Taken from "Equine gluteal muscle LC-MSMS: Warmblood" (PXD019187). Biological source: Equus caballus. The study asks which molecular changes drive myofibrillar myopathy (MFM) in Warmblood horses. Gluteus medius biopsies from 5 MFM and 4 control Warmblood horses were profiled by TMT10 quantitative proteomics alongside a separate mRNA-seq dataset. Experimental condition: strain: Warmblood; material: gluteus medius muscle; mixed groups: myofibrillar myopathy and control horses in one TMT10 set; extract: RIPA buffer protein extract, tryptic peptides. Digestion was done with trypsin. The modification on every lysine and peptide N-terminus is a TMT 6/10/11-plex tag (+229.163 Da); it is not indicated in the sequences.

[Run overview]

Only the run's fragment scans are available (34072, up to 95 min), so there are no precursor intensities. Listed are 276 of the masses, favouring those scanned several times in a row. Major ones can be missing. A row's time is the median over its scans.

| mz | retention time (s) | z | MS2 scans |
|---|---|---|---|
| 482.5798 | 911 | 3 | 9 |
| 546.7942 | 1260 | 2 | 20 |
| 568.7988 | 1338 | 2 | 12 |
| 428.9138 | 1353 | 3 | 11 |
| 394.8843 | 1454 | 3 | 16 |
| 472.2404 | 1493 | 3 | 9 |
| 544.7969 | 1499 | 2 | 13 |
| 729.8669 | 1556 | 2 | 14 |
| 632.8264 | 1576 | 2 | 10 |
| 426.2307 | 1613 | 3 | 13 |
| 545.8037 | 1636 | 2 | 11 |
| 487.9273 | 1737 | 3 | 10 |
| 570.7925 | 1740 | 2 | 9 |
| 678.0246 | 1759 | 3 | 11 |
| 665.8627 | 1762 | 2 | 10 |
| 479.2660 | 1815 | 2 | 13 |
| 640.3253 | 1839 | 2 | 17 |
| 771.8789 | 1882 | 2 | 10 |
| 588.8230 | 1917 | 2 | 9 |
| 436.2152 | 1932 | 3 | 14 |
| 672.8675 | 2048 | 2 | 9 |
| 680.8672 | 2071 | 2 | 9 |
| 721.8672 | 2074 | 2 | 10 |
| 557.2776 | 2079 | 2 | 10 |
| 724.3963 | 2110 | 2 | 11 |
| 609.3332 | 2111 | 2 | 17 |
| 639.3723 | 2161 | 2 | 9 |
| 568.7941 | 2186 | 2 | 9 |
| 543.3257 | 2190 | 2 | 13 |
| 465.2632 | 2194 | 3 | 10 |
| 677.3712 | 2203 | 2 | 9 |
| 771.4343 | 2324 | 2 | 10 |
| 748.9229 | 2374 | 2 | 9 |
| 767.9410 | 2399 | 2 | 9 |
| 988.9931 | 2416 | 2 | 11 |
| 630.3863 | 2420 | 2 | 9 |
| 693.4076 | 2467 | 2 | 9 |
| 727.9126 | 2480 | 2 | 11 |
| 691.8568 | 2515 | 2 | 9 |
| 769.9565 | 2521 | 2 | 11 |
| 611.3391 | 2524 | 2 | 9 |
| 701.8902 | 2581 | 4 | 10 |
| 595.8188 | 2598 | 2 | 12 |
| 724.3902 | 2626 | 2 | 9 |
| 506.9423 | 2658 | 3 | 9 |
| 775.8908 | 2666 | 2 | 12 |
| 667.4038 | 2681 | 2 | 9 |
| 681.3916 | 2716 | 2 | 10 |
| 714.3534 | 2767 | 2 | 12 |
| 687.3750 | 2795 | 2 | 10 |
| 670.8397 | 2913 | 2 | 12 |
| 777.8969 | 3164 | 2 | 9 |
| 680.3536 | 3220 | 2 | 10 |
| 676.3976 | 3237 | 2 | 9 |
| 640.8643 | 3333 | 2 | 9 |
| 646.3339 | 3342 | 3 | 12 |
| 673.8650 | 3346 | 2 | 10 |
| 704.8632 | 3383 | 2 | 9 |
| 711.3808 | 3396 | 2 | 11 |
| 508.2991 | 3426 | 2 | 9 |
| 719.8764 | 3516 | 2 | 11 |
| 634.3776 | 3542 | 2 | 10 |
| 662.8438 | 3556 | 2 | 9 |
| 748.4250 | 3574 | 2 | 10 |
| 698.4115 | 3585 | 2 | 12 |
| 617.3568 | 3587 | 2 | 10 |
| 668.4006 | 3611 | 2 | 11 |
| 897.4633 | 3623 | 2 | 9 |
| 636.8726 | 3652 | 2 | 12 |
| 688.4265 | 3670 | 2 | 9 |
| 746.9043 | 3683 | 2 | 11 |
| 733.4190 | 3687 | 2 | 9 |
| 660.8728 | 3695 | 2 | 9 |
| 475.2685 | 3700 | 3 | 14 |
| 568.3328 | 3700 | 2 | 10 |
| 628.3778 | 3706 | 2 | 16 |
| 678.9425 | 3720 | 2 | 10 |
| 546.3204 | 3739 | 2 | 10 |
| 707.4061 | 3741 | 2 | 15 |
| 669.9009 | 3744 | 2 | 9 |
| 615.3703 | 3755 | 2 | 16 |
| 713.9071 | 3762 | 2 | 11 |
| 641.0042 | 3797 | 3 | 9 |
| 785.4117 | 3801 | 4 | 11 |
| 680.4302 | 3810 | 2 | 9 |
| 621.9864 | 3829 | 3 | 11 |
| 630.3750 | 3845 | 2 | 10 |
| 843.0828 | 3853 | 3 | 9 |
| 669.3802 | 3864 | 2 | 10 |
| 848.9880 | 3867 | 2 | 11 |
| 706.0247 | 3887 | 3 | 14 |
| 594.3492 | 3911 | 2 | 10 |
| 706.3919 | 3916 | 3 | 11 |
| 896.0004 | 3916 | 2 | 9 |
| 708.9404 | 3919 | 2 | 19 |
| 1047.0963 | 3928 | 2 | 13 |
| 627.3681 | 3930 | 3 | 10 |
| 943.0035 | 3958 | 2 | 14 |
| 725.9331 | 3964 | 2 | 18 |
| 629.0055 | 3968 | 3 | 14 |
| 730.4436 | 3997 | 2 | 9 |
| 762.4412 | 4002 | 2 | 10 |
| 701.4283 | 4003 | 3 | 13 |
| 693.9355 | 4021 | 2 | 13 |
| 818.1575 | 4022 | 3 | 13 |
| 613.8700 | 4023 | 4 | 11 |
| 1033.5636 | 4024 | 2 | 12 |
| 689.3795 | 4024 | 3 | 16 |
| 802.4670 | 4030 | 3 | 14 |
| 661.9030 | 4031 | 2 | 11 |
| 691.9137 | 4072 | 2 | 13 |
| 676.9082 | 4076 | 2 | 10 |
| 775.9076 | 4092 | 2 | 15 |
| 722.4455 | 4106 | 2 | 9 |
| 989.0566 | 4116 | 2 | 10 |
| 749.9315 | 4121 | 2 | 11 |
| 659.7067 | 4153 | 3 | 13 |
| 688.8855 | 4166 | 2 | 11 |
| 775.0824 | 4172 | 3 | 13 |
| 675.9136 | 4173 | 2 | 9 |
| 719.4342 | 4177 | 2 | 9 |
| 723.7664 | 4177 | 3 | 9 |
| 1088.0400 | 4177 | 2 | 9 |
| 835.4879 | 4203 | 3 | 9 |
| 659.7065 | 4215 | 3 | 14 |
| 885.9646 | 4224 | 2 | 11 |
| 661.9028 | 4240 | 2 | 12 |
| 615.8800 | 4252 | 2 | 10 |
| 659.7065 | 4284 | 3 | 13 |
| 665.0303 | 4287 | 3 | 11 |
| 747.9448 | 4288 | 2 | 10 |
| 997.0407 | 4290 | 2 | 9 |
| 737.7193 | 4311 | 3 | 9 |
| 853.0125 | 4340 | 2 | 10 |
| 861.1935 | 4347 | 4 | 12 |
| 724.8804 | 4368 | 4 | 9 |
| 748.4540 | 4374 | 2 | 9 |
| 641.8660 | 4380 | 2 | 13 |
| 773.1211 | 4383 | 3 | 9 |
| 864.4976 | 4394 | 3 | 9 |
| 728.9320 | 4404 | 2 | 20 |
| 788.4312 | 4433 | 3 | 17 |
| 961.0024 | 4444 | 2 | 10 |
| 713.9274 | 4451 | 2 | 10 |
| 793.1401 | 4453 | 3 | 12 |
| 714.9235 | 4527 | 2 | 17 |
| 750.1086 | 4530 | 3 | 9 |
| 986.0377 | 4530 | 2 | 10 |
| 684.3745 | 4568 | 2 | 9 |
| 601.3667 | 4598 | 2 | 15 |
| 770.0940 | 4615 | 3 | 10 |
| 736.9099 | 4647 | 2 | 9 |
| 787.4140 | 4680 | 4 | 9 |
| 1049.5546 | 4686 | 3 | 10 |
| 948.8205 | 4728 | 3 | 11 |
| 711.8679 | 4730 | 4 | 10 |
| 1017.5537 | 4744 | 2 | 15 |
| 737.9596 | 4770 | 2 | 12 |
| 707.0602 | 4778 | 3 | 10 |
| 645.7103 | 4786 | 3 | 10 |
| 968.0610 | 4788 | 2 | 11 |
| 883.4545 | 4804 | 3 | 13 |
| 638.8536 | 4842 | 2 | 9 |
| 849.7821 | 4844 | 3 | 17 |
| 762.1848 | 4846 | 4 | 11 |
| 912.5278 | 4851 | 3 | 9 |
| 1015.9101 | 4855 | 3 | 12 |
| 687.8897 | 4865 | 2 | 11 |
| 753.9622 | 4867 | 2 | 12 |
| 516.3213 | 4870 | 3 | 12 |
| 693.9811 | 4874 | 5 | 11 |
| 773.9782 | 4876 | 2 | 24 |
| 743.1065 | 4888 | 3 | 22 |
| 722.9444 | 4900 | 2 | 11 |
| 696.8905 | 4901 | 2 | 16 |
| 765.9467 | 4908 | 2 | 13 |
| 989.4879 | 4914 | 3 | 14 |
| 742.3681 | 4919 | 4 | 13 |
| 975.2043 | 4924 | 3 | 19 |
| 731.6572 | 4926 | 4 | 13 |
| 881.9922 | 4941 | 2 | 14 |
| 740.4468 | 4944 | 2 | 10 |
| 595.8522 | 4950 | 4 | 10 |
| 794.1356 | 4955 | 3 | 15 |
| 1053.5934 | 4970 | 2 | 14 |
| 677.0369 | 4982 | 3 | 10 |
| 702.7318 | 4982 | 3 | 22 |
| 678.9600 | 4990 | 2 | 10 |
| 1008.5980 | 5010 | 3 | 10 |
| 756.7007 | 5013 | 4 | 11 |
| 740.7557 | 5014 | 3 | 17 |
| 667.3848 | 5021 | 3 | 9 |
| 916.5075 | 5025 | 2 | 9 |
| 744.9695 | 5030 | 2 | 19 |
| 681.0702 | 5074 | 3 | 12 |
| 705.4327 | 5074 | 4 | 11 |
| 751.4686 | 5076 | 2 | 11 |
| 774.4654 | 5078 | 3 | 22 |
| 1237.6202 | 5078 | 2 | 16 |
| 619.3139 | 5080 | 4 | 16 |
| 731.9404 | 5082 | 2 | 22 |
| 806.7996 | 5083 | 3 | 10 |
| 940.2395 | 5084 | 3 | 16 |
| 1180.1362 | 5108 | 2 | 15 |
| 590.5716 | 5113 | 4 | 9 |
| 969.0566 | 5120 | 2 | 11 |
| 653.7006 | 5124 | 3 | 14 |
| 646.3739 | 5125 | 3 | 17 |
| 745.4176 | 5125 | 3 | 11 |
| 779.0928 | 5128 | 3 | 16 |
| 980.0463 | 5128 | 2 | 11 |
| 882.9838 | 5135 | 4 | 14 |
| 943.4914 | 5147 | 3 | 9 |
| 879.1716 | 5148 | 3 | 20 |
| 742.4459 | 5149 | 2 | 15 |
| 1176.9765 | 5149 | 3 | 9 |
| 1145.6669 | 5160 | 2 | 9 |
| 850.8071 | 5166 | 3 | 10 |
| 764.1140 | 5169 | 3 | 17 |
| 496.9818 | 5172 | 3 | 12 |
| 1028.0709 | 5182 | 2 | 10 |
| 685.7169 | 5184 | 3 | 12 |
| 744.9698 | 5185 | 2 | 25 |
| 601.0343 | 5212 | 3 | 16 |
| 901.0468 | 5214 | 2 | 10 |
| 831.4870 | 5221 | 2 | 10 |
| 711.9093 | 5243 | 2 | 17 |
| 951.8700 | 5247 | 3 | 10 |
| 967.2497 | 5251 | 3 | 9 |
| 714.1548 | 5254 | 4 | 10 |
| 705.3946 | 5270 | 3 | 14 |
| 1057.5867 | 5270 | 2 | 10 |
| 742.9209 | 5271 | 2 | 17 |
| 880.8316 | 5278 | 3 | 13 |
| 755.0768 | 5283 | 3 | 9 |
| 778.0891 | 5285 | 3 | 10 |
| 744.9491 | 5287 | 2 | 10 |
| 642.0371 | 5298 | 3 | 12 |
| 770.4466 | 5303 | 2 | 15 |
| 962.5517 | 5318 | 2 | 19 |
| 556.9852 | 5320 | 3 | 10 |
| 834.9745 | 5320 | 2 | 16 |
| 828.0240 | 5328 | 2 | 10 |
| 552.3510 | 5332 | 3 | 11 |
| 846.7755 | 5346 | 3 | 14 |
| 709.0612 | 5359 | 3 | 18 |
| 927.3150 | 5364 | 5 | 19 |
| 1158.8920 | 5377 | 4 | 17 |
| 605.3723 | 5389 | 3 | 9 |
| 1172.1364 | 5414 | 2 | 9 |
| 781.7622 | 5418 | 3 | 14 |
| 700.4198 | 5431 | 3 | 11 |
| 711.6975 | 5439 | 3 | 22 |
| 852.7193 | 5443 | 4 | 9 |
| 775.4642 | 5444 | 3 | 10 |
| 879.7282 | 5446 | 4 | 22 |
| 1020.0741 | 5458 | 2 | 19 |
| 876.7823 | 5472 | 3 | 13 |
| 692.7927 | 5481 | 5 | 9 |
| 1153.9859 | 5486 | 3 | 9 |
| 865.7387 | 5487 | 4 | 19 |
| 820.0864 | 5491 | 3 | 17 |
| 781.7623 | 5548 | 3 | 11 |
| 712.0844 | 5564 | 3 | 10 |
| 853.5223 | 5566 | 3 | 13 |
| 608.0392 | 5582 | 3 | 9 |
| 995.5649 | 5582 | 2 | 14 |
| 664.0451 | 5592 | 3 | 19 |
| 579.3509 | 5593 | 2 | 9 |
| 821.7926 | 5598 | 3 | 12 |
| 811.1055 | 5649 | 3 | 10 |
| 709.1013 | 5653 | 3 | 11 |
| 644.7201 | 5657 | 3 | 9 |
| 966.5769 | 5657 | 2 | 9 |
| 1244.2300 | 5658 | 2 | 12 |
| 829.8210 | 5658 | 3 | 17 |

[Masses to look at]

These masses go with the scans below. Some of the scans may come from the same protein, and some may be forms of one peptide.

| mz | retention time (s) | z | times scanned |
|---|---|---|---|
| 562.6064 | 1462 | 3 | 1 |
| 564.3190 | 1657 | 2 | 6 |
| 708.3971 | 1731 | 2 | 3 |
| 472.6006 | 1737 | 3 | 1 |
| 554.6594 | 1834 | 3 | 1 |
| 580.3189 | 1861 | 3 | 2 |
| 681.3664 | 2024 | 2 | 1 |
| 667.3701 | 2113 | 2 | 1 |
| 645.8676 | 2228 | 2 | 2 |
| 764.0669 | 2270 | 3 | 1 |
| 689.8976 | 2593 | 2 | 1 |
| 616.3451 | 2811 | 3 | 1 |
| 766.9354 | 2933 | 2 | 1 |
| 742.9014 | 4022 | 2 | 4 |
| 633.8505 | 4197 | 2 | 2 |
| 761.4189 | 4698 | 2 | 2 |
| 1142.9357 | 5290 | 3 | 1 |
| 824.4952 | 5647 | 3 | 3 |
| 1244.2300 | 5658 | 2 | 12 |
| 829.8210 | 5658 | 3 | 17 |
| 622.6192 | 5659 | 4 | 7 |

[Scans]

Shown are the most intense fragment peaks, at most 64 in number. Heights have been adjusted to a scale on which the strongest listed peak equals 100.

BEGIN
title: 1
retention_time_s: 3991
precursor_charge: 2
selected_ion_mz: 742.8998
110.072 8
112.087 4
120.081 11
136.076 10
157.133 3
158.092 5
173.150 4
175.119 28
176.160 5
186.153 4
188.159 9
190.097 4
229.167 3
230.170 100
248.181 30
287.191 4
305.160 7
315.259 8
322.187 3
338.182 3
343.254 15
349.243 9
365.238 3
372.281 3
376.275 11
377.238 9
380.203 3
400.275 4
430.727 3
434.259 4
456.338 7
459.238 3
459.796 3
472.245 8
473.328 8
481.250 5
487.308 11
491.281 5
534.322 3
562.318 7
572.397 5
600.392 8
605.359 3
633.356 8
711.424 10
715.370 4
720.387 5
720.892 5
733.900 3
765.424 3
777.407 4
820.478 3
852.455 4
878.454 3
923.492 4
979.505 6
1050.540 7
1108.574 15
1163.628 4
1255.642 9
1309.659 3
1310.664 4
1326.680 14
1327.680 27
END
Ions assigned: imm. R-NH3 at 112.087; imm. F at 120.081; y1-NH3 at 158.092; y1 at 175.119; tag ion at 230.170; y2-NH3 at 305.160; y2 at 322.187; a1 at 349.243; b1 at 377.238; b2 at 434.259; b3 at 491.281; a4 at 534.322; b4 at 562.318; a5 at 605.359; b5 at 633.356; b6 at 720.387; parent-H2O²⁺ at 733.900; y7 at 765.424; b7 at 777.407; y8 at 852.455; b8 at 878.454; y9 at 923.492; b9 at 979.505; b10 at 1050.540; y12 at 1108.574; b11 at 1163.628
Best match: FGGAASGTTALFR (firm, 99%)
Protein: Smoothelin like 1 (SMTNL1, F6R563)

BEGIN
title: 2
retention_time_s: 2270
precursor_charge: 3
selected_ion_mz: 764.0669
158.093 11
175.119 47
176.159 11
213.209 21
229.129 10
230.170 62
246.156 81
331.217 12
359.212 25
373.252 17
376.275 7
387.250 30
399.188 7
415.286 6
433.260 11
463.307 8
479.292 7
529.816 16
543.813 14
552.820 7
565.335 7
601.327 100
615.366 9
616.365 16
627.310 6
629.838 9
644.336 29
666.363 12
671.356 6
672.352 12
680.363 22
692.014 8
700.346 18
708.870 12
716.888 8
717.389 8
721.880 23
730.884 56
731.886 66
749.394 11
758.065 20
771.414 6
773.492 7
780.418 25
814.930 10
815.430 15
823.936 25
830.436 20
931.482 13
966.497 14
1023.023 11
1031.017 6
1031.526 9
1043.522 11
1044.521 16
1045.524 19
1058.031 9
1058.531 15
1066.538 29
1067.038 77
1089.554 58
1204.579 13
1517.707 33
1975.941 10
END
Ions assigned: y1-NH3 at 158.093; y1 at 175.119; y2-NH3 at 229.129; tag ion at 230.170; y2 at 246.156; a1 at 331.217; b1 at 359.212; b3²⁺ at 387.250; int. PTAE at 399.188; int. GK at 415.286; b5²⁺ at 479.292; b6²⁺ at 543.813; b7²⁺ at 601.327; y6-NH3 at 627.310; b8²⁺ at 629.838; y6 at 644.336; b9-H2O²⁺ at 671.356; b9²⁺ at 680.363; b10-H2O²⁺ at 721.880; b10²⁺ at 730.884; parent-H2O³⁺ at 758.065; b11-H2O²⁺ at 771.414; b3 at 773.492; b11²⁺ at 780.418; b12-H2O²⁺ at 814.930; b12-NH3²⁺ at 815.430; b12²⁺ at 823.936; y8 at 830.436; y9 at 931.482; y17²⁺ at 966.497; b16²⁺ at 1023.023; y11 at 1089.554; y12 at 1204.579; y15 at 1517.707
Best match: EGKPSEDGTTVSPTAEAR (firm, 99%)
Protein: Smoothelin like 1 (SMTNL1, F6R563)

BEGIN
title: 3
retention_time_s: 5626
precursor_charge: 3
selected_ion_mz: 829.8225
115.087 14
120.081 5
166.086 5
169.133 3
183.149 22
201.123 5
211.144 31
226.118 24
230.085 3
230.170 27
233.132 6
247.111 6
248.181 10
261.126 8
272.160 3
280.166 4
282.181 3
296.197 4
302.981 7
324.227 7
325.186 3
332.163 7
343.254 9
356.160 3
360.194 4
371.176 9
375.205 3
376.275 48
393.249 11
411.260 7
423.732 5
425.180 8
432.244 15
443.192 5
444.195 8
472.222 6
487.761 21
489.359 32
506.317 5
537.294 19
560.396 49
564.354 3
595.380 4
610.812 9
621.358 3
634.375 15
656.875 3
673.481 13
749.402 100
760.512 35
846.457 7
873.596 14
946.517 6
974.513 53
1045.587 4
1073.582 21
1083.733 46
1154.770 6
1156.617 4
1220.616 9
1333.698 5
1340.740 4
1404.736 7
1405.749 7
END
Ions assigned: int. PL-CO at 183.149; int. IS at 201.123; int. PL at 211.144; int. PQ at 226.118; tag ion at 230.170; int. M(ox)L-CO at 233.132; int. VM(ox) at 247.111; int. M(ox)L at 261.126; int. SIA at 272.160; int. LAP at 282.181; int. PLI at 324.227; int. PQV at 325.186; int. M(ox)LA at 332.163; b1 at 343.254; int. VM(ox)L at 360.194; y1 at 376.275; int. PLIS at 411.260; int. PQVM(ox) at 472.222; y2 at 489.359; b2 at 506.317; y3 at 560.396; int. PLISIA at 595.380; b3 at 634.375; y4 at 673.481; b4 at 749.402; y5 at 760.512; b5 at 846.457; y6 at 873.596; a6 at 946.517; b6 at 974.513; a7 at 1045.587; b7 at 1073.582; y8 at 1083.733; y9 at 1154.770; b8-CH4SO at 1156.617; b8 at 1220.616; b9 at 1333.698; b10-CH4SO at 1340.740; b10 at 1404.736; b10 13C at 1405.749
Best match: IYQDPQVM(ox)LAPLISIALK (firm, 99%)
Protein: Phosphoglucomutase 1 (PGM1, A0A9L0R332)

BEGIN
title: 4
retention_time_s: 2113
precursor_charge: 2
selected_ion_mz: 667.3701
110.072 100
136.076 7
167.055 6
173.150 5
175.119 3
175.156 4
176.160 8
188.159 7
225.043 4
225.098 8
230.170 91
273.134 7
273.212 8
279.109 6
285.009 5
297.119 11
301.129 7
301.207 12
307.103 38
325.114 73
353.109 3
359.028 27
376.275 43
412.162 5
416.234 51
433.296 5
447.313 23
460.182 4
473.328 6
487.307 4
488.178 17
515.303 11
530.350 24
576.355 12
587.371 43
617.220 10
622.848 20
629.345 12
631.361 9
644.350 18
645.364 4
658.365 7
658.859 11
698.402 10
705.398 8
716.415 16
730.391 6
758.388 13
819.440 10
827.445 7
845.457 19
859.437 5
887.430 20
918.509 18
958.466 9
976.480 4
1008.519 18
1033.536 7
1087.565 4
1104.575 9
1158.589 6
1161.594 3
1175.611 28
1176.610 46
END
Ions assigned: tag ion at 230.170; a1 at 273.212; b1 at 301.207; y1 at 376.275; b2 at 416.234; y2 at 447.313; a3 at 487.307; b3 at 515.303; y3 at 576.355; b4 at 629.345; parent-H2O²⁺ at 658.365; parent-NH3²⁺ at 658.859; y4 at 705.398; a5 at 730.391; b5 at 758.388; y5 at 819.440; a6 at 859.437; b6 at 887.430; y6 at 918.509; b7 at 958.466; y7 at 1033.536
Best match: ADVNEEAK (firm, 99%)
Protein: Smoothelin like 1 (SMTNL1, F6R563)

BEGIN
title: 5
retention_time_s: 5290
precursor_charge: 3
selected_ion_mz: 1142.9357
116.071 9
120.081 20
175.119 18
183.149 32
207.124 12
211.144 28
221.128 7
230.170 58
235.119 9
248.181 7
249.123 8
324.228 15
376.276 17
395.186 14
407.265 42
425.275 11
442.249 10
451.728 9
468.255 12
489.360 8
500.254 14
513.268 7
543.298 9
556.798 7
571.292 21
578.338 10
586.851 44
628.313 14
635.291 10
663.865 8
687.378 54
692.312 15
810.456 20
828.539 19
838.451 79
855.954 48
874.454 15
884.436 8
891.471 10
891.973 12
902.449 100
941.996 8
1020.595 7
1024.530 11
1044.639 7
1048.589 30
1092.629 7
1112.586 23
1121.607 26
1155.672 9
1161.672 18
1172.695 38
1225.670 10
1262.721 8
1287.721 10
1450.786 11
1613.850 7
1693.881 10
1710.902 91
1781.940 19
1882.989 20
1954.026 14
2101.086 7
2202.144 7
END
Ions assigned: imm. F at 120.081; y1 at 175.119; int. PL-CO at 183.149; int. PL at 211.144; int. TF-CO at 221.128; tag ion at 230.170; int. TF at 249.123; int. LPL at 324.228; int. PLLT at 425.275; b2-CH4SO at 442.249; int. PGTSGL at 513.268; b3-CH4SO at 571.292; y9-NH3²⁺ at 578.338; y9²⁺ at 586.851; b4-CH4SO at 628.313; b3 at 635.291; y7 at 687.378; b4 at 692.312; b6-CH4SO at 838.451; y13²⁺ at 855.954; a6 at 874.454; b6-H2O at 884.436; y14²⁺ at 891.471; y14²⁺ 13C at 891.973; b6 at 902.449; y15²⁺ at 941.996; int. PYYDQK at 1024.530; y8 at 1044.639; b8-CH4SO at 1048.589; b8 at 1112.586; parent-CH4SO³⁺ at 1121.607; y9-NH3 at 1155.672; b9-CH4SO at 1161.672; y9 at 1172.695; b9 at 1225.670; b10-CH4SO at 1262.721; y10 at 1287.721; y11 at 1450.786; y12 at 1613.850; y13-NH3 at 1693.881; y13 at 1710.902; y14 at 1781.940; y15 at 1882.989; y16 at 1954.026; y17 at 2101.086; y18 at 2202.144
Best match: M(ox)EEGPLPLLTFATAPYYDQKPGTSGLR (firm, 99%)
Protein: Phosphoglucomutase 1 (PGM1, A0A9L0R332)

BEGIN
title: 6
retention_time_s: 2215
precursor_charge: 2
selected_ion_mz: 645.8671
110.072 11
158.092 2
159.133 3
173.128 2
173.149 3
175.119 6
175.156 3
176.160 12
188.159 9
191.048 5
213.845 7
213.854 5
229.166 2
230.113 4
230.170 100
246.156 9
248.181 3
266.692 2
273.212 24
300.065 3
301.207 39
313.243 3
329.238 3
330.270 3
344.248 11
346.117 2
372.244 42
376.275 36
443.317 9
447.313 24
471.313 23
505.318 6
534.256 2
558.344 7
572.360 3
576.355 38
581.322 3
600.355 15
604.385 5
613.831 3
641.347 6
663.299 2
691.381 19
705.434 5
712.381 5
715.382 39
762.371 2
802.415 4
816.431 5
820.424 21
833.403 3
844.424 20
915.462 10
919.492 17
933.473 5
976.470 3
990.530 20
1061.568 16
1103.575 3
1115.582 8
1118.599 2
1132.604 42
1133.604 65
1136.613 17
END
Ions assigned: tag ion at 230.170; a1 at 273.212; b1 at 301.207; a2 at 344.248; b2 at 372.244; y1 at 376.275; a3 at 443.317; y2 at 447.313; b3 at 471.313; y3-H2O at 558.344; a4 at 572.360; y3 at 576.355; b4 at 600.355; y4 at 691.381; b5 at 715.382; y5-H2O at 802.415; a6 at 816.431; y5 at 820.424; b6 at 844.424; b7 at 915.462; y6 at 919.492; y7 at 990.530
Best match: AAVEDEAK (firm, 99%)
Protein: Smoothelin like 1 (SMTNL1, F6R563)

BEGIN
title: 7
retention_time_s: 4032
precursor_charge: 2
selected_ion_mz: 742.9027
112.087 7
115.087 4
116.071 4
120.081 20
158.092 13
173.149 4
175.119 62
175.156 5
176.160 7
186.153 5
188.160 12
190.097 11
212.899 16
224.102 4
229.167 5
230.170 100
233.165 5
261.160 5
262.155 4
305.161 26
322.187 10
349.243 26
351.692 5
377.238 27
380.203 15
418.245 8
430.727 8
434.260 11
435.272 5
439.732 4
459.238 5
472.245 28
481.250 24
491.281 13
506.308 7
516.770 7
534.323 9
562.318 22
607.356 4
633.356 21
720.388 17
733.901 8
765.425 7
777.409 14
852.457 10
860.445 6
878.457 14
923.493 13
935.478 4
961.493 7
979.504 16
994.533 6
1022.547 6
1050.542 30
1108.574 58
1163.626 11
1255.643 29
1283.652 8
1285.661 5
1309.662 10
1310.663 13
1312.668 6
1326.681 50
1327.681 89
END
Same precursor as scan 1. The peaks in common include scan 1's b10, b11, y1, y2, y7, y8, y9 and y12.
Ions assigned: imm. R-NH3 at 112.087; imm. F at 120.081; y1-NH3 at 158.092; y1 at 175.119; tag ion at 230.170; int. LF-CO at 233.165; int. LF at 261.160; y2-NH3 at 305.161; y2 at 322.187; a1 at 349.243; b1 at 377.238; y3-NH3 at 418.245; b2 at 434.260; y3 at 435.272; b3 at 491.281; y4 at 506.308; a4 at 534.323; b4 at 562.318; y5 at 607.356; b5 at 633.356; b6 at 720.388; parent-H2O²⁺ at 733.901; y7 at 765.425; b7 at 777.409; y8 at 852.457; b8-H2O at 860.445; b8 at 878.457; y9 at 923.493; b9-H2O at 961.493; b9 at 979.504; y10 at 994.533; a10 at 1022.547; b10 at 1050.542; y12 at 1108.574; b11 at 1163.626
Best match: FGGAASGTTALFR (firm, 99%)
Protein: Smoothelin like 1 (SMTNL1, F6R563)

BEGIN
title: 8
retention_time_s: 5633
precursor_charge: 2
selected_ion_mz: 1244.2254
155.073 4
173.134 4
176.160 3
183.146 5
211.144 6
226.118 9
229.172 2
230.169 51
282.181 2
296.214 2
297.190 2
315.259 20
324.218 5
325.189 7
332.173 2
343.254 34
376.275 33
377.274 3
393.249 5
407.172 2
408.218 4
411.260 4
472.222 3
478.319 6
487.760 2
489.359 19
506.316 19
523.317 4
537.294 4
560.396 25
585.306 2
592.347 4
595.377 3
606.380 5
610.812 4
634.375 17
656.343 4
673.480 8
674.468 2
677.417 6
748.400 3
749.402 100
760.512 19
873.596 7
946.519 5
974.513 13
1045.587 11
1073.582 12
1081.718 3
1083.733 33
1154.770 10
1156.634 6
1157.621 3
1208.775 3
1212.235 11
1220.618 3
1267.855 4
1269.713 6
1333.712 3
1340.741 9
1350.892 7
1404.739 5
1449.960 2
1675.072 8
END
Same neutral mass as scan 3, at another charge and at about the same time. The peaks in common include scan 3's y1, y2, y3, y4, y5, y6, y8 and y9.
Ions assigned: int. PL at 211.144; int. PQ at 226.118; tag ion at 230.169; int. LAP at 282.181; a1 at 315.259; int. PQV at 325.189; b1 at 343.254; y1 at 376.275; int. PLIS at 411.260; int. PQVM(ox) at 472.222; a2 at 478.319; y2 at 489.359; b2 at 506.316; y3 at 560.396; int. PQVM(ox)L at 585.306; int. PLISIA at 595.377; a3 at 606.380; b3 at 634.375; int. PQVM(ox)LA at 656.343; y4 at 673.480; b4 at 749.402; y5 at 760.512; y6 at 873.596; a6 at 946.519; b6 at 974.513; a7 at 1045.587; b7 at 1073.582; y8 at 1083.733; y9 at 1154.770; parent-CH4SO²⁺ at 1212.235; b8 at 1220.618; y10 at 1267.855; b9 at 1333.712; b10-CH4SO at 1340.741; y11-CH4SO at 1350.892; b10 at 1404.739; y12-CH4SO at 1449.960; y14-CH4SO at 1675.072
Best match: IYQDPQVM(ox)LAPLISIALK (firm, 99%)
Protein: Phosphoglucomutase 1 (PGM1, A0A9L0R332)

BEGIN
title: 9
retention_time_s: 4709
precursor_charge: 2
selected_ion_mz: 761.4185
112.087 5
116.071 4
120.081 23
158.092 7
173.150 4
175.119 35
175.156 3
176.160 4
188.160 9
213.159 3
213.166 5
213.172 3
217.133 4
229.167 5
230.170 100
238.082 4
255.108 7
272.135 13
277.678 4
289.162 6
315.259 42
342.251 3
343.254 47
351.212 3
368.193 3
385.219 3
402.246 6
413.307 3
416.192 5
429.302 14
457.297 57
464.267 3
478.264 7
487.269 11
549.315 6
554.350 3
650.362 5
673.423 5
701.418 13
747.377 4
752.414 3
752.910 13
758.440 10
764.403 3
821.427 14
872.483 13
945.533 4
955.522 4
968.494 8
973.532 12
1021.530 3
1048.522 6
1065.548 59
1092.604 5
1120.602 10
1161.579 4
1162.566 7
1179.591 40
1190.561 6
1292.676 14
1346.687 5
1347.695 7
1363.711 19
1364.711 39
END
Ions assigned: imm. R-NH3 at 112.087; imm. F at 120.081; y1-NH3 at 158.092; y1 at 175.119; tag ion at 230.170; y2-NH3 at 272.135; y2 at 289.162; a1 at 315.259; b1 at 343.254; y3-NH3 at 385.219; y3 at 402.246; int. NPFG at 416.192; a2 at 429.302; b2 at 457.297; y4 at 549.315; b3 at 554.350; y5 at 650.362; a4 at 673.423; b4 at 701.418; y6-NH3 at 747.377; parent-H2O²⁺ at 752.414; parent-NH3²⁺ at 752.910; b5 at 758.440; y6 at 764.403; y7 at 821.427; b6 at 872.483; a7 at 945.533; b7-H2O at 955.522; y8 at 968.494; b7 at 973.532; y9-NH3 at 1048.522; y9 at 1065.548; a8 at 1092.604; b8 at 1120.602; y10-H2O at 1161.579; y10-NH3 at 1162.566; y10 at 1179.591
Best match: LNPFGNTFLNR (firm, 99%)
Protein: EH domain containing 2 (EHD2, A0A9L0RQ67)

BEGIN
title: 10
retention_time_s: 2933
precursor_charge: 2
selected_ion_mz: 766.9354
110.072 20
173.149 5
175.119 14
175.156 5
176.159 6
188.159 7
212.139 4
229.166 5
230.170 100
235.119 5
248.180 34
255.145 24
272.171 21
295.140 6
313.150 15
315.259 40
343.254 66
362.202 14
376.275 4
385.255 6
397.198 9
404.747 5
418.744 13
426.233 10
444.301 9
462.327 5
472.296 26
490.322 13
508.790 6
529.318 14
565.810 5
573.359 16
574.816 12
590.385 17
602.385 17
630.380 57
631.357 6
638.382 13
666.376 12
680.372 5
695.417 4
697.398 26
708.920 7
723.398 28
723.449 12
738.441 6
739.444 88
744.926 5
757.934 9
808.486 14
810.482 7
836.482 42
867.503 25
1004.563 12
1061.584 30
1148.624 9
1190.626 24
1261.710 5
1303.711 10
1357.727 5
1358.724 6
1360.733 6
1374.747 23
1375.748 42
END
Ions assigned: imm. H at 110.072; y1 at 175.119; tag ion at 230.170; y2-NH3 at 255.145; y2 at 272.171; int. PTN-H2O at 295.140; int. PTN at 313.150; a1 at 315.259; b1 at 343.254; y3 at 385.255; b6²⁺ at 418.744; int. LPTN at 426.233; a2 at 444.301; b2 at 472.296; b8-H2O²⁺ at 508.790; b3 at 529.318; b9-H2O²⁺ at 565.810; b9²⁺ at 574.816; b10²⁺ at 631.357; a4 at 638.382; b4 at 666.376; y6-NH3 at 680.372; y6 at 697.398; b5 at 723.398; parent-H2O²⁺ at 757.934; a6 at 808.486; y7 at 810.482; b6 at 836.482; y8 at 867.503; y9 at 1004.563; y10 at 1061.584; b9 at 1148.624; y11 at 1190.626; b10 at 1261.710
Best match: LEGHGLPTNLPR (firm, 99%)
Protein: EH domain containing 2 (EHD2, A0A9L0RQ67)

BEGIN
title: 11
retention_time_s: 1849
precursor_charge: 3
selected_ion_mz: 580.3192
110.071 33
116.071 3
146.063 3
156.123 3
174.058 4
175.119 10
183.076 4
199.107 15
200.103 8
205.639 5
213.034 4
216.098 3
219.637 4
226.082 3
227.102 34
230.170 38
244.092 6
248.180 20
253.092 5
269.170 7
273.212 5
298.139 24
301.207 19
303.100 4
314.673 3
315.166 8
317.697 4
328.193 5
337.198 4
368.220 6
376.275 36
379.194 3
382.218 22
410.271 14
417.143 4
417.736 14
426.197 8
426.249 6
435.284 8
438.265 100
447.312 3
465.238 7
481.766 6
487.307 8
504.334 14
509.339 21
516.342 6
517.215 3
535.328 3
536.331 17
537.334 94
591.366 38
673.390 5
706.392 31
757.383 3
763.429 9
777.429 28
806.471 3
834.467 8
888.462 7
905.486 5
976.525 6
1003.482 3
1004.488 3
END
Ions assigned: imm. H at 110.071; int. PE-CO at 199.107; int. AQ at 200.103; int. SQ at 216.098; b2²⁺ at 219.637; int. PE at 227.102; tag ion at 230.170; b3²⁺ at 269.170; a1 at 273.212; int. PEA at 298.139; b1 at 301.207; b4²⁺ at 317.697; y1 at 376.275; b5²⁺ at 382.218; a2 at 410.271; b6²⁺ at 417.736; int. PEAQ at 426.197; b2 at 438.265; b7²⁺ at 481.766; y2-NH3 at 487.307; y2 at 504.334; a3 at 509.339; b3 at 537.334; y3 at 591.366; y4 at 706.392; b5 at 763.429; y5 at 777.429; a6 at 806.471; b6 at 834.467; y6-NH3 at 888.462; y6 at 905.486; y7 at 976.525
Best match: AHVPEAQADSQK (firm, 99%)
Protein: Smoothelin like 1 (SMTNL1, F6R563)

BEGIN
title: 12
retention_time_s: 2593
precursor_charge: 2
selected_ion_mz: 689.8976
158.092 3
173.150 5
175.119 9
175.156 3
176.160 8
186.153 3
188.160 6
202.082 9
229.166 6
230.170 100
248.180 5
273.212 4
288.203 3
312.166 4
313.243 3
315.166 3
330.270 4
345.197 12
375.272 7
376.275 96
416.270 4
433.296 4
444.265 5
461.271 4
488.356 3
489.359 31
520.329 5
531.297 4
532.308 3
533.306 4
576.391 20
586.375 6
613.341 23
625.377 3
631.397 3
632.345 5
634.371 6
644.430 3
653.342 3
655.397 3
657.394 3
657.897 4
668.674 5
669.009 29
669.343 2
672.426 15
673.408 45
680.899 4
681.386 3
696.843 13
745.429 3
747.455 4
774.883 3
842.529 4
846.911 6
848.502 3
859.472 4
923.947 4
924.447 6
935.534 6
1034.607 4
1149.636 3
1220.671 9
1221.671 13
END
Ions assigned: tag ion at 230.170; int. LNS at 315.166; b1 at 345.197; y1 at 376.275; a2 at 416.270; y2 at 433.296; b2 at 444.265; y3 at 520.329; b3 at 531.297; b4 at 632.345; y4 at 634.371; parent-H2O²⁺ at 680.899; parent-NH3²⁺ at 681.386; b5 at 745.429; y5 at 747.455; y6 at 848.502; b6 at 859.472; y7 at 935.534; y8 at 1034.607
Best match: DVSTLNSGK (firm, 99%)
Protein: Dolichyl-diphosphooligosaccharide--protein glycosyltransferase subunit 1 (RPN1, A0A3Q2HGV6)

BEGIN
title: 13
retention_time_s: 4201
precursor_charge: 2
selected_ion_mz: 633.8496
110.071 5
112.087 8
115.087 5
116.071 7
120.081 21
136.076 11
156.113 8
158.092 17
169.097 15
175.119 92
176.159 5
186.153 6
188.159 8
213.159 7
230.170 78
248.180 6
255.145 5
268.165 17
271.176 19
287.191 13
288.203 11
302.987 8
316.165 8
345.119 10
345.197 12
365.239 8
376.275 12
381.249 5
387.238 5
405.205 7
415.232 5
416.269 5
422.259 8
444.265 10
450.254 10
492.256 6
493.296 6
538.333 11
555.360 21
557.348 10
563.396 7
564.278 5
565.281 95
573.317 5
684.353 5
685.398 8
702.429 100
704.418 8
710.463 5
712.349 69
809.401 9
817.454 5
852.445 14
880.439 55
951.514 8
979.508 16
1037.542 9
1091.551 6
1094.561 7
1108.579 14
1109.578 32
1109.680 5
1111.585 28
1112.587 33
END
Ions assigned: imm. R-NH3 at 112.087; imm. F at 120.081; imm. Y at 136.076; y1-NH3 at 158.092; int. PA at 169.097; y1 at 175.119; int. VL at 213.159; tag ion at 230.170; int. PAV at 268.165; y2-NH3 at 271.176; b1 at 287.191; y2 at 288.203; int. FPA at 316.165; int. PAVL at 381.249; int. FPAV at 415.232; a2 at 422.259; b2 at 450.254; y5-NH3 at 538.333; y5 at 555.360; b3 at 565.281; a4 at 684.353; y6-NH3 at 685.398; y6 at 702.429; b4 at 712.349; b5 at 809.401; y7 at 817.454; a6 at 852.445; b6 at 880.439; a7 at 951.514; b7 at 979.508
Best match: GYDFPAVLR (firm, 99%)
Protein: EH domain containing 2 (EHD2, A0A9L0RQ67)

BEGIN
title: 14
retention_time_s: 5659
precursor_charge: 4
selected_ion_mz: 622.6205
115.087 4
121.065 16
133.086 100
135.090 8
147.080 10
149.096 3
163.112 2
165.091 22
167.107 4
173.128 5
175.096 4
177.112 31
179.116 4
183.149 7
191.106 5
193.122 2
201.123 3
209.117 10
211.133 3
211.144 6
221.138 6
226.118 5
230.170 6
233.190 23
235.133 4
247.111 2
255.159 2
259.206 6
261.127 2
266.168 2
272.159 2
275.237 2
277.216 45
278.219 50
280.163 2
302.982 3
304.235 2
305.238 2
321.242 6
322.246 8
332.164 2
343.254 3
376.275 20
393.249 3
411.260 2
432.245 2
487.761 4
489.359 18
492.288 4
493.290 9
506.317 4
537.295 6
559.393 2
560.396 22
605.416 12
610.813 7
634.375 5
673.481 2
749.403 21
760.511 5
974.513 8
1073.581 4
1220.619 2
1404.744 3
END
Same neutral mass as scan 3, in a different charge state. Recurring here: that scan's b7, b8, b10, y1, y2, y3, y4 and y5.
Ions assigned: tag ion at 230.170; b1 at 343.254; y1 at 376.275; y2 at 489.359; b2 at 506.317; y3 at 560.396; b3 at 634.375; y4 at 673.481; b4 at 749.403; y5 at 760.511; b6 at 974.513; b7 at 1073.581; b8 at 1220.619; b10 at 1404.744
Best match: IYQDPQVM(ox)LAPLISIALK (firm, 99%)
Protein: Phosphoglucomutase 1 (PGM1, A0A9L0R332)

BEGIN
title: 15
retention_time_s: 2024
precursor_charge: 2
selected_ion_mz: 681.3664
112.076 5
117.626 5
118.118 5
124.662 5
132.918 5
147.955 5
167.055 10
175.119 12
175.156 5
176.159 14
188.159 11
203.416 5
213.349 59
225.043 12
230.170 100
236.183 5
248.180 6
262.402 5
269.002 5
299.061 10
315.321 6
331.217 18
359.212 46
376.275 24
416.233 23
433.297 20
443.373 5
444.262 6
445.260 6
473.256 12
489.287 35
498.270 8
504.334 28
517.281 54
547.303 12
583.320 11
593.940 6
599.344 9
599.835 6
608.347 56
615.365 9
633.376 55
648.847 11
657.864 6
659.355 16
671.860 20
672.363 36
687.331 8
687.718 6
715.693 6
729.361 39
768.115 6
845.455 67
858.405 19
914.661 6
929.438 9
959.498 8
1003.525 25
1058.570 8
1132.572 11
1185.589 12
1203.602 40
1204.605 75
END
Ions assigned: tag ion at 230.170; a1 at 331.217; b1 at 359.212; y1 at 376.275; b2 at 416.233; y2 at 433.297; a3 at 489.287; y3 at 504.334; b3 at 517.281; y4-H2O at 615.365; y4 at 633.376; parent-H2O²⁺ at 672.363; b5 at 729.361; y6 at 845.455; b6 at 858.405; b7 at 929.438; y8 at 1003.525
Best match: EGTPDEAGK (firm, 99%)
Protein: Smoothelin like 1 (SMTNL1, F6R563)

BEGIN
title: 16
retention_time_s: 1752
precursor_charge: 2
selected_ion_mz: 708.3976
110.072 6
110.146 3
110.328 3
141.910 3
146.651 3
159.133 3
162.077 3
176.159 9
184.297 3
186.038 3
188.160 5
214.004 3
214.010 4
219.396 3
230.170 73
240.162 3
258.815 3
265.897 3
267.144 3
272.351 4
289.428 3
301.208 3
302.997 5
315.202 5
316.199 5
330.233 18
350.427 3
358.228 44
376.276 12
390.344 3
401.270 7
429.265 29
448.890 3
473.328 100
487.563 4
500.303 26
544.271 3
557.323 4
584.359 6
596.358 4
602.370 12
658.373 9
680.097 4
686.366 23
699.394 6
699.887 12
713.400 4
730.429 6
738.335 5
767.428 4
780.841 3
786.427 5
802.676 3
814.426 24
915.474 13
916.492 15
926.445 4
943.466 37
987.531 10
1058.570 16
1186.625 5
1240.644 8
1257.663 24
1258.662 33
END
Ions assigned: tag ion at 230.170; a1 at 330.233; b1 at 358.228; y1 at 376.276; a2 at 401.270; b2 at 429.265; y2 at 473.328; b3 at 500.303; b4 at 557.323; y3-H2O at 584.359; y3 at 602.370; a5 at 658.373; b5 at 686.366; parent-H2O²⁺ at 699.394; parent-NH3²⁺ at 699.887; y4-NH3 at 713.400; y4 at 730.429; a6 at 786.427; b6 at 814.426; a7 at 915.474; y6 at 916.492; b7-NH3 at 926.445; b7 at 943.466; y7 at 987.531; y8 at 1058.570
Best match: QAAGEQEPK (firm, 99%)
Protein: Smoothelin like 1 (SMTNL1, F6R563)

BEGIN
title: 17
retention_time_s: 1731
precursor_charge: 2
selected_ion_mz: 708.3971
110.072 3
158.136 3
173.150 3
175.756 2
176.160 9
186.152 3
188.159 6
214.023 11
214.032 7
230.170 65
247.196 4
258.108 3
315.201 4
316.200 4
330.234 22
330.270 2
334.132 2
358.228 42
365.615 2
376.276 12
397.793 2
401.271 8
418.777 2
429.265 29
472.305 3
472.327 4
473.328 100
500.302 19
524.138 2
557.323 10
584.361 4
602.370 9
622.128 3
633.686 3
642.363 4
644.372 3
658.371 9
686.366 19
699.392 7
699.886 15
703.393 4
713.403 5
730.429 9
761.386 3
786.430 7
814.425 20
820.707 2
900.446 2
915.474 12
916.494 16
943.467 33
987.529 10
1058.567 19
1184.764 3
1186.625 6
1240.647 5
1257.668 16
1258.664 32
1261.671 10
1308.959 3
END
Same precursor as scan 16 and at about the same time. The peaks in common include scan 16's b7, y1, y2, y3, y4, y6, y7 and y8.
Ions assigned: tag ion at 230.170; int. EQ at 258.108; a1 at 330.234; b1 at 358.228; y1 at 376.276; a2 at 401.271; b2 at 429.265; a3 at 472.305; y2 at 473.328; b3 at 500.302; b4 at 557.323; y3-H2O at 584.361; y3 at 602.370; a5 at 658.371; b5 at 686.366; parent-H2O²⁺ at 699.392; parent-NH3²⁺ at 699.886; y4-NH3 at 713.403; y4 at 730.429; a6 at 786.430; b6 at 814.425; a7 at 915.474; y6 at 916.494; b7 at 943.467; y7 at 987.529; y8 at 1058.567
Best match: QAAGEQEPK (firm, 99%)
Protein: Smoothelin like 1 (SMTNL1, F6R563)

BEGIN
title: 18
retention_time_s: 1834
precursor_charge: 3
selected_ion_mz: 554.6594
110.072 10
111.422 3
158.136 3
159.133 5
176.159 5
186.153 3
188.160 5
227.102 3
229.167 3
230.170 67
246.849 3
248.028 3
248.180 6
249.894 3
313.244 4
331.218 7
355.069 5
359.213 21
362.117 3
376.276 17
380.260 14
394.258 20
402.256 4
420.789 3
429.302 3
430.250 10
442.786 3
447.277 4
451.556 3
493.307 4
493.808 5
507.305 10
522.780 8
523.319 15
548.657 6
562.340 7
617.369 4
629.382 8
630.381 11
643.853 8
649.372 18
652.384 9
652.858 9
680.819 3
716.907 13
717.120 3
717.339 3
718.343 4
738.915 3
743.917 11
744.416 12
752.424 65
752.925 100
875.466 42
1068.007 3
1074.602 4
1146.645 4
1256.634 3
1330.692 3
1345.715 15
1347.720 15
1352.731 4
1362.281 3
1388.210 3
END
Ions assigned: tag ion at 230.170; a1 at 331.218; b1 at 359.213; y1 at 376.276; b3²⁺ at 394.258; a2 at 402.256; b2 at 430.250; b4²⁺ at 442.786; b5²⁺ at 507.305; parent-H2O³⁺ at 548.657; y3 at 562.340; b8²⁺ at 643.853; y4 at 649.372; y8²⁺ at 652.384; y6 at 875.466
Best match: EAKPESGEK (firm, 99%)
Protein: Smoothelin like 1 (SMTNL1, F6R563)

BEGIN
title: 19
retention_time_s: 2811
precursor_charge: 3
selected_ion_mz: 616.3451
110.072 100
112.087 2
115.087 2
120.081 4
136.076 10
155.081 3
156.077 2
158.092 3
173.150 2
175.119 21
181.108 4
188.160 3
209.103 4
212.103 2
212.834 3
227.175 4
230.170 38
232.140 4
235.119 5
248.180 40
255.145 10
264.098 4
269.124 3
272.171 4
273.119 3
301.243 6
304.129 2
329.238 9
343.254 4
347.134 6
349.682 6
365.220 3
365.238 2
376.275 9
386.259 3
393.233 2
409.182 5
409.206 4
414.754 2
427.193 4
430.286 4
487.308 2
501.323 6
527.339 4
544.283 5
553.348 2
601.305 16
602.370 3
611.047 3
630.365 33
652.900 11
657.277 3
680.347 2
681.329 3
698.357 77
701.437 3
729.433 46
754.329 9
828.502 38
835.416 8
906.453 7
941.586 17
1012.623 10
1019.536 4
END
Ions assigned: imm. H at 110.072; imm. R-NH3 at 112.087; int. PG at 155.081; y1-NH3 at 158.092; y1 at 175.119; int. AH-CO at 181.108; int. AH at 209.103; int. PGG at 212.103; tag ion at 230.170; int. HP at 235.119; y2-NH3 at 255.145; int. PGGG at 269.124; y2 at 272.171; int. GGSA at 273.119; a1 at 301.243; b1 at 329.238; y8²⁺ at 349.682; y9-H2O²⁺ at 409.206; int. PGGGSA at 427.193; b2 at 430.286; b3 at 501.323; y6 at 544.283; y7 at 601.305; a4 at 602.370; b4 at 630.365; y8-H2O at 680.347; y8-NH3 at 681.329; y8 at 698.357; a5 at 701.437; b5 at 729.433; b6 at 828.502; y9 at 835.416; y10 at 906.453; b7 at 941.586; b8 at 1012.623; y11 at 1019.536
Best match: VTAEVVLAHPGGGSAPR (firm, 99%)
Protein: Dolichyl-diphosphooligosaccharide--protein glycosyltransferase subunit 1 (RPN1, A0A3Q2HGV6)

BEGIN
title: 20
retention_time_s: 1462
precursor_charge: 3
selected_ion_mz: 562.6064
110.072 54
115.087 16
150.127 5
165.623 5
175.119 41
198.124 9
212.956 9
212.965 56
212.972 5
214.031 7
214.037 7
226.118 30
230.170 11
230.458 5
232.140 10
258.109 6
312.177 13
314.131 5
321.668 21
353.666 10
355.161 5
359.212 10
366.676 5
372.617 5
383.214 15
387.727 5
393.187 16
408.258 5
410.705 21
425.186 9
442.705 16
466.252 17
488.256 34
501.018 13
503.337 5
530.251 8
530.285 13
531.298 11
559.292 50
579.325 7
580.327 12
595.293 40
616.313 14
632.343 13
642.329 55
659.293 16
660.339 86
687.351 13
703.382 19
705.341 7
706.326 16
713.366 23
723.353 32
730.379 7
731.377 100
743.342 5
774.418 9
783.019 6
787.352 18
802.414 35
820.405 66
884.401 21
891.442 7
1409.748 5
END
Ions assigned: imm. H at 110.072; y1 at 175.119; int. PQ-CO at 198.124; int. PQ at 226.118; tag ion at 230.170; int. QE at 258.109; y2 at 312.177; int. PQE at 355.161; b1 at 359.212; y3 at 383.214; y7-CH4SO²⁺ at 410.705; y7²⁺ at 442.705; y4-CH4SO at 466.252; b2 at 488.256; y4 at 530.251; a3 at 531.298; b3 at 559.292; y5-CH4SO at 595.293; a4 at 632.343; b4-H2O at 642.329; y5 at 659.293; b4 at 660.339; a5 at 703.382; b5-H2O at 713.366; y6-CH4SO at 723.353; b5 at 731.377; a6 at 774.418; y6 at 787.352; b6 at 802.414; y7-CH4SO at 820.405; y7 at 884.401; y8-CH4SO at 891.442
Best match: EEATAAPQEM(ox)AHR (firm, 99%)
Protein: Smoothelin like 1 (SMTNL1, F6R563)

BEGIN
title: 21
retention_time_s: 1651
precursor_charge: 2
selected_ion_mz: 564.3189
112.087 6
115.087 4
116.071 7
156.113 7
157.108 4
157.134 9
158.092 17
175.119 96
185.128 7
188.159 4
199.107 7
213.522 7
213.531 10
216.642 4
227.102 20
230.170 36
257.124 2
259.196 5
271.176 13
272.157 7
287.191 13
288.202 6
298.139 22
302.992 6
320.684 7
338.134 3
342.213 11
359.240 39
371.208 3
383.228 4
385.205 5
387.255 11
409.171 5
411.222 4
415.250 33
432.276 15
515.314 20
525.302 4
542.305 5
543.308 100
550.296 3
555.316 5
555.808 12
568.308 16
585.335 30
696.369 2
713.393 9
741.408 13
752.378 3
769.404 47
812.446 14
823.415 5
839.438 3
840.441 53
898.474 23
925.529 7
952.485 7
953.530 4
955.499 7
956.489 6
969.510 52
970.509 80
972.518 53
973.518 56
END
Ions assigned: imm. R-NH3 at 112.087; y1-H2O at 157.108; int. AI-CO at 157.134; y1-NH3 at 158.092; y1 at 175.119; int. AI at 185.128; int. PE-CO at 199.107; int. PE at 227.102; tag ion at 230.170; int. QQ at 257.124; a1 at 259.196; y2-NH3 at 271.176; b1 at 287.191; y2 at 288.202; int. PEA at 298.139; y3-NH3 at 342.213; y3 at 359.240; a2 at 387.255; int. PEAI at 411.222; b2 at 415.250; a3 at 515.314; b3-H2O at 525.302; b3 at 543.308; parent-H2O²⁺ at 555.316; parent-NH3²⁺ at 555.808; y5-NH3 at 568.308; y5 at 585.335; y6-NH3 at 696.369; y6 at 713.393; a5 at 741.408; b5-NH3 at 752.378; b5 at 769.404; a6 at 812.446; b6-NH3 at 823.415; b6 at 840.441; a7 at 925.529; b7 at 953.530
Best match: GQQPEAIR (firm, 99%)
Protein: EH domain containing 2 (EHD2, A0A9L0RQ67)

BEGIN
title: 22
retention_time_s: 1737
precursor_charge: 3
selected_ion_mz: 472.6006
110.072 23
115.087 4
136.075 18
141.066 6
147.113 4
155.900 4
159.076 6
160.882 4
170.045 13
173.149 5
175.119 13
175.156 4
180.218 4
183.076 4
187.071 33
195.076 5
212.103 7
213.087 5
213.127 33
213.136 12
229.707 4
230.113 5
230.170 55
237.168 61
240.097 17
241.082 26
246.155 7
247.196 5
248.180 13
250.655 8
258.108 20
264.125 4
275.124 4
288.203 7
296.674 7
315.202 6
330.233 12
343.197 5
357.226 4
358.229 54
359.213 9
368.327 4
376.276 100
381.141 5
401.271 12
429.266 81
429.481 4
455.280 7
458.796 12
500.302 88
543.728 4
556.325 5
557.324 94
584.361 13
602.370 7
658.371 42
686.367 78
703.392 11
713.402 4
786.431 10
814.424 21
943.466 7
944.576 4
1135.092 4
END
The same neutral mass as scan 17, in a different charge state and at about the same time. The peaks in common include that scan's b2, b3, b4, b5, b6, b7, y1 and y3.
Ions assigned: int. GE-CO at 159.076; int. GE at 187.071; int. EQ-CO at 230.113; tag ion at 230.170; y2²⁺ at 237.168; int. EQ-H2O at 240.097; int. EQ at 258.108; a1 at 330.233; b1 at 358.229; y1 at 376.276; a2 at 401.271; b2 at 429.266; b3 at 500.302; b4 at 557.324; y3-H2O at 584.361; y3 at 602.370; a5 at 658.371; b5 at 686.367; y4-NH3 at 713.402; a6 at 786.431; b6 at 814.424; b7 at 943.466
Best match: QAAGEQEPK (firm, 99%)
Protein: Smoothelin like 1 (SMTNL1, F6R563)

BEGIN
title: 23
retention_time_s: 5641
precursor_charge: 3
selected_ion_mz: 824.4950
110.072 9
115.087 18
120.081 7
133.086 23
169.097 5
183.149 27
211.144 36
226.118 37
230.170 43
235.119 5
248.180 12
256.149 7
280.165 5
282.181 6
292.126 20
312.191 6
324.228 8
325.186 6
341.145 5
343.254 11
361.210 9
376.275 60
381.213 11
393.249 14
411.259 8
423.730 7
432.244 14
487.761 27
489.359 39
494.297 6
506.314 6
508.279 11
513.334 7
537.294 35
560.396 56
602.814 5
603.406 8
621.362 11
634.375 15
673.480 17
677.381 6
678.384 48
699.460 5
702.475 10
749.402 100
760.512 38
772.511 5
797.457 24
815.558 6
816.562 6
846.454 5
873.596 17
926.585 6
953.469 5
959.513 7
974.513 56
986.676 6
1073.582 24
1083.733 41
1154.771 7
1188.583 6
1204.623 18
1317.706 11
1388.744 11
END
Against scan 8, the neutral mass is about 15.97 Da lighter. Recurring here: that scan's y1, y2, y3, y4, y5, y6, y8 and y9. Shifted by that mass: that scan's b8 to 1204.623, b10 to 1388.744.
Ions assigned: int. AP at 169.097; int. PL-CO at 183.149; int. PL at 211.144; int. PQ at 226.118; tag ion at 230.170; int. LAP at 282.181; int. PLI at 324.228; int. PQV at 325.186; int. QDP at 341.145; b1 at 343.254; y1 at 376.275; int. PLIS at 411.259; y2 at 489.359; b2 at 506.314; y3 at 560.396; b3 at 634.375; y4 at 673.480; b4 at 749.402; y5 at 760.512; b5 at 846.454; y6 at 873.596; b6 at 974.513; y7 at 986.676; b7 at 1073.582; y8 at 1083.733; y9 at 1154.771; b8 at 1204.623; b9 at 1317.706; b10 at 1388.744
Best match: IYQDPQVMLAPLISIALK (firm, 99%)
Protein: Phosphoglucomutase 1 (PGM1, A0A9L0R332)

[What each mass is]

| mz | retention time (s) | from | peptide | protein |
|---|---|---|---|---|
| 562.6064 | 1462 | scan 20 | EEATAAPQEM(ox)AHR | SMTNL1 |
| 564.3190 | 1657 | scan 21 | GQQPEAIR | EHD2 |
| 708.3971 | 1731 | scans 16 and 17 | QAAGEQEPK | SMTNL1 |
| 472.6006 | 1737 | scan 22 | QAAGEQEPK | SMTNL1 |
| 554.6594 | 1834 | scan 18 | EAKPESGEK | SMTNL1 |
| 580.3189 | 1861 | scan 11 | AHVPEAQADSQK | SMTNL1 |
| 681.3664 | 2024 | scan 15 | EGTPDEAGK | SMTNL1 |
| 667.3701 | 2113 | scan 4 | ADVNEEAK | SMTNL1 |
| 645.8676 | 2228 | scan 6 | AAVEDEAK | SMTNL1 |
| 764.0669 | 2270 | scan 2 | EGKPSEDGTTVSPTAEAR | SMTNL1 |
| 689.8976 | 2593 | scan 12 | DVSTLNSGK | RPN1 |
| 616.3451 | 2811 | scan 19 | VTAEVVLAHPGGGSAPR | RPN1 |
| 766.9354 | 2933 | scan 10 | LEGHGLPTNLPR | EHD2 |
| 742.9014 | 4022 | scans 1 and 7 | FGGAASGTTALFR | SMTNL1 |
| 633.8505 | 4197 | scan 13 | GYDFPAVLR | EHD2 |
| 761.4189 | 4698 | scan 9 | LNPFGNTFLNR | EHD2 |
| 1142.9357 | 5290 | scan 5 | M(ox)EEGPLPLLTFATAPYYDQKPGTSGLR | PGM1 |
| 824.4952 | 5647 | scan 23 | IYQDPQVMLAPLISIALK | PGM1 |
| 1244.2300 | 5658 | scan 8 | IYQDPQVM(ox)LAPLISIALK | PGM1 |
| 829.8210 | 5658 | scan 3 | IYQDPQVM(ox)LAPLISIALK | PGM1 |
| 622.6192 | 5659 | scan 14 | IYQDPQVM(ox)LAPLISIALK | PGM1 |

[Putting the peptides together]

- Scans 1, 2, 4, 6, 7, 11, 15, 16, 17, 18, 20 and 22: 9 peptides of Smoothelin like 1 (SMTNL1, F6R563). These scans cover residues 5-22, 45-53, 97-109, 139-155, 160-168, 201-212, 214-221 and 347-359 of its 485 residues.
- Scans 3, 5, 8, 14 and 23: 2 peptides of Phosphoglucomutase 1 (PGM1, A0A9L0R332). These scans cover residues 15-41 and 546-563 of its 580 residues.
- Scans 9, 10, 13 and 21: 4 peptides of EH domain containing 2 (EHD2, A0A9L0RQ67). These scans cover residues 12-19, 125-135, 168-176 and 517-528 of its 621 residues.
- Scans 12 and 19: 2 peptides of Dolichyl-diphosphooligosaccharide--protein glycosyltransferase subunit 1 (RPN1, A0A3Q2HGV6). These scans cover residues 51-67 and 526-534 of its 625 residues.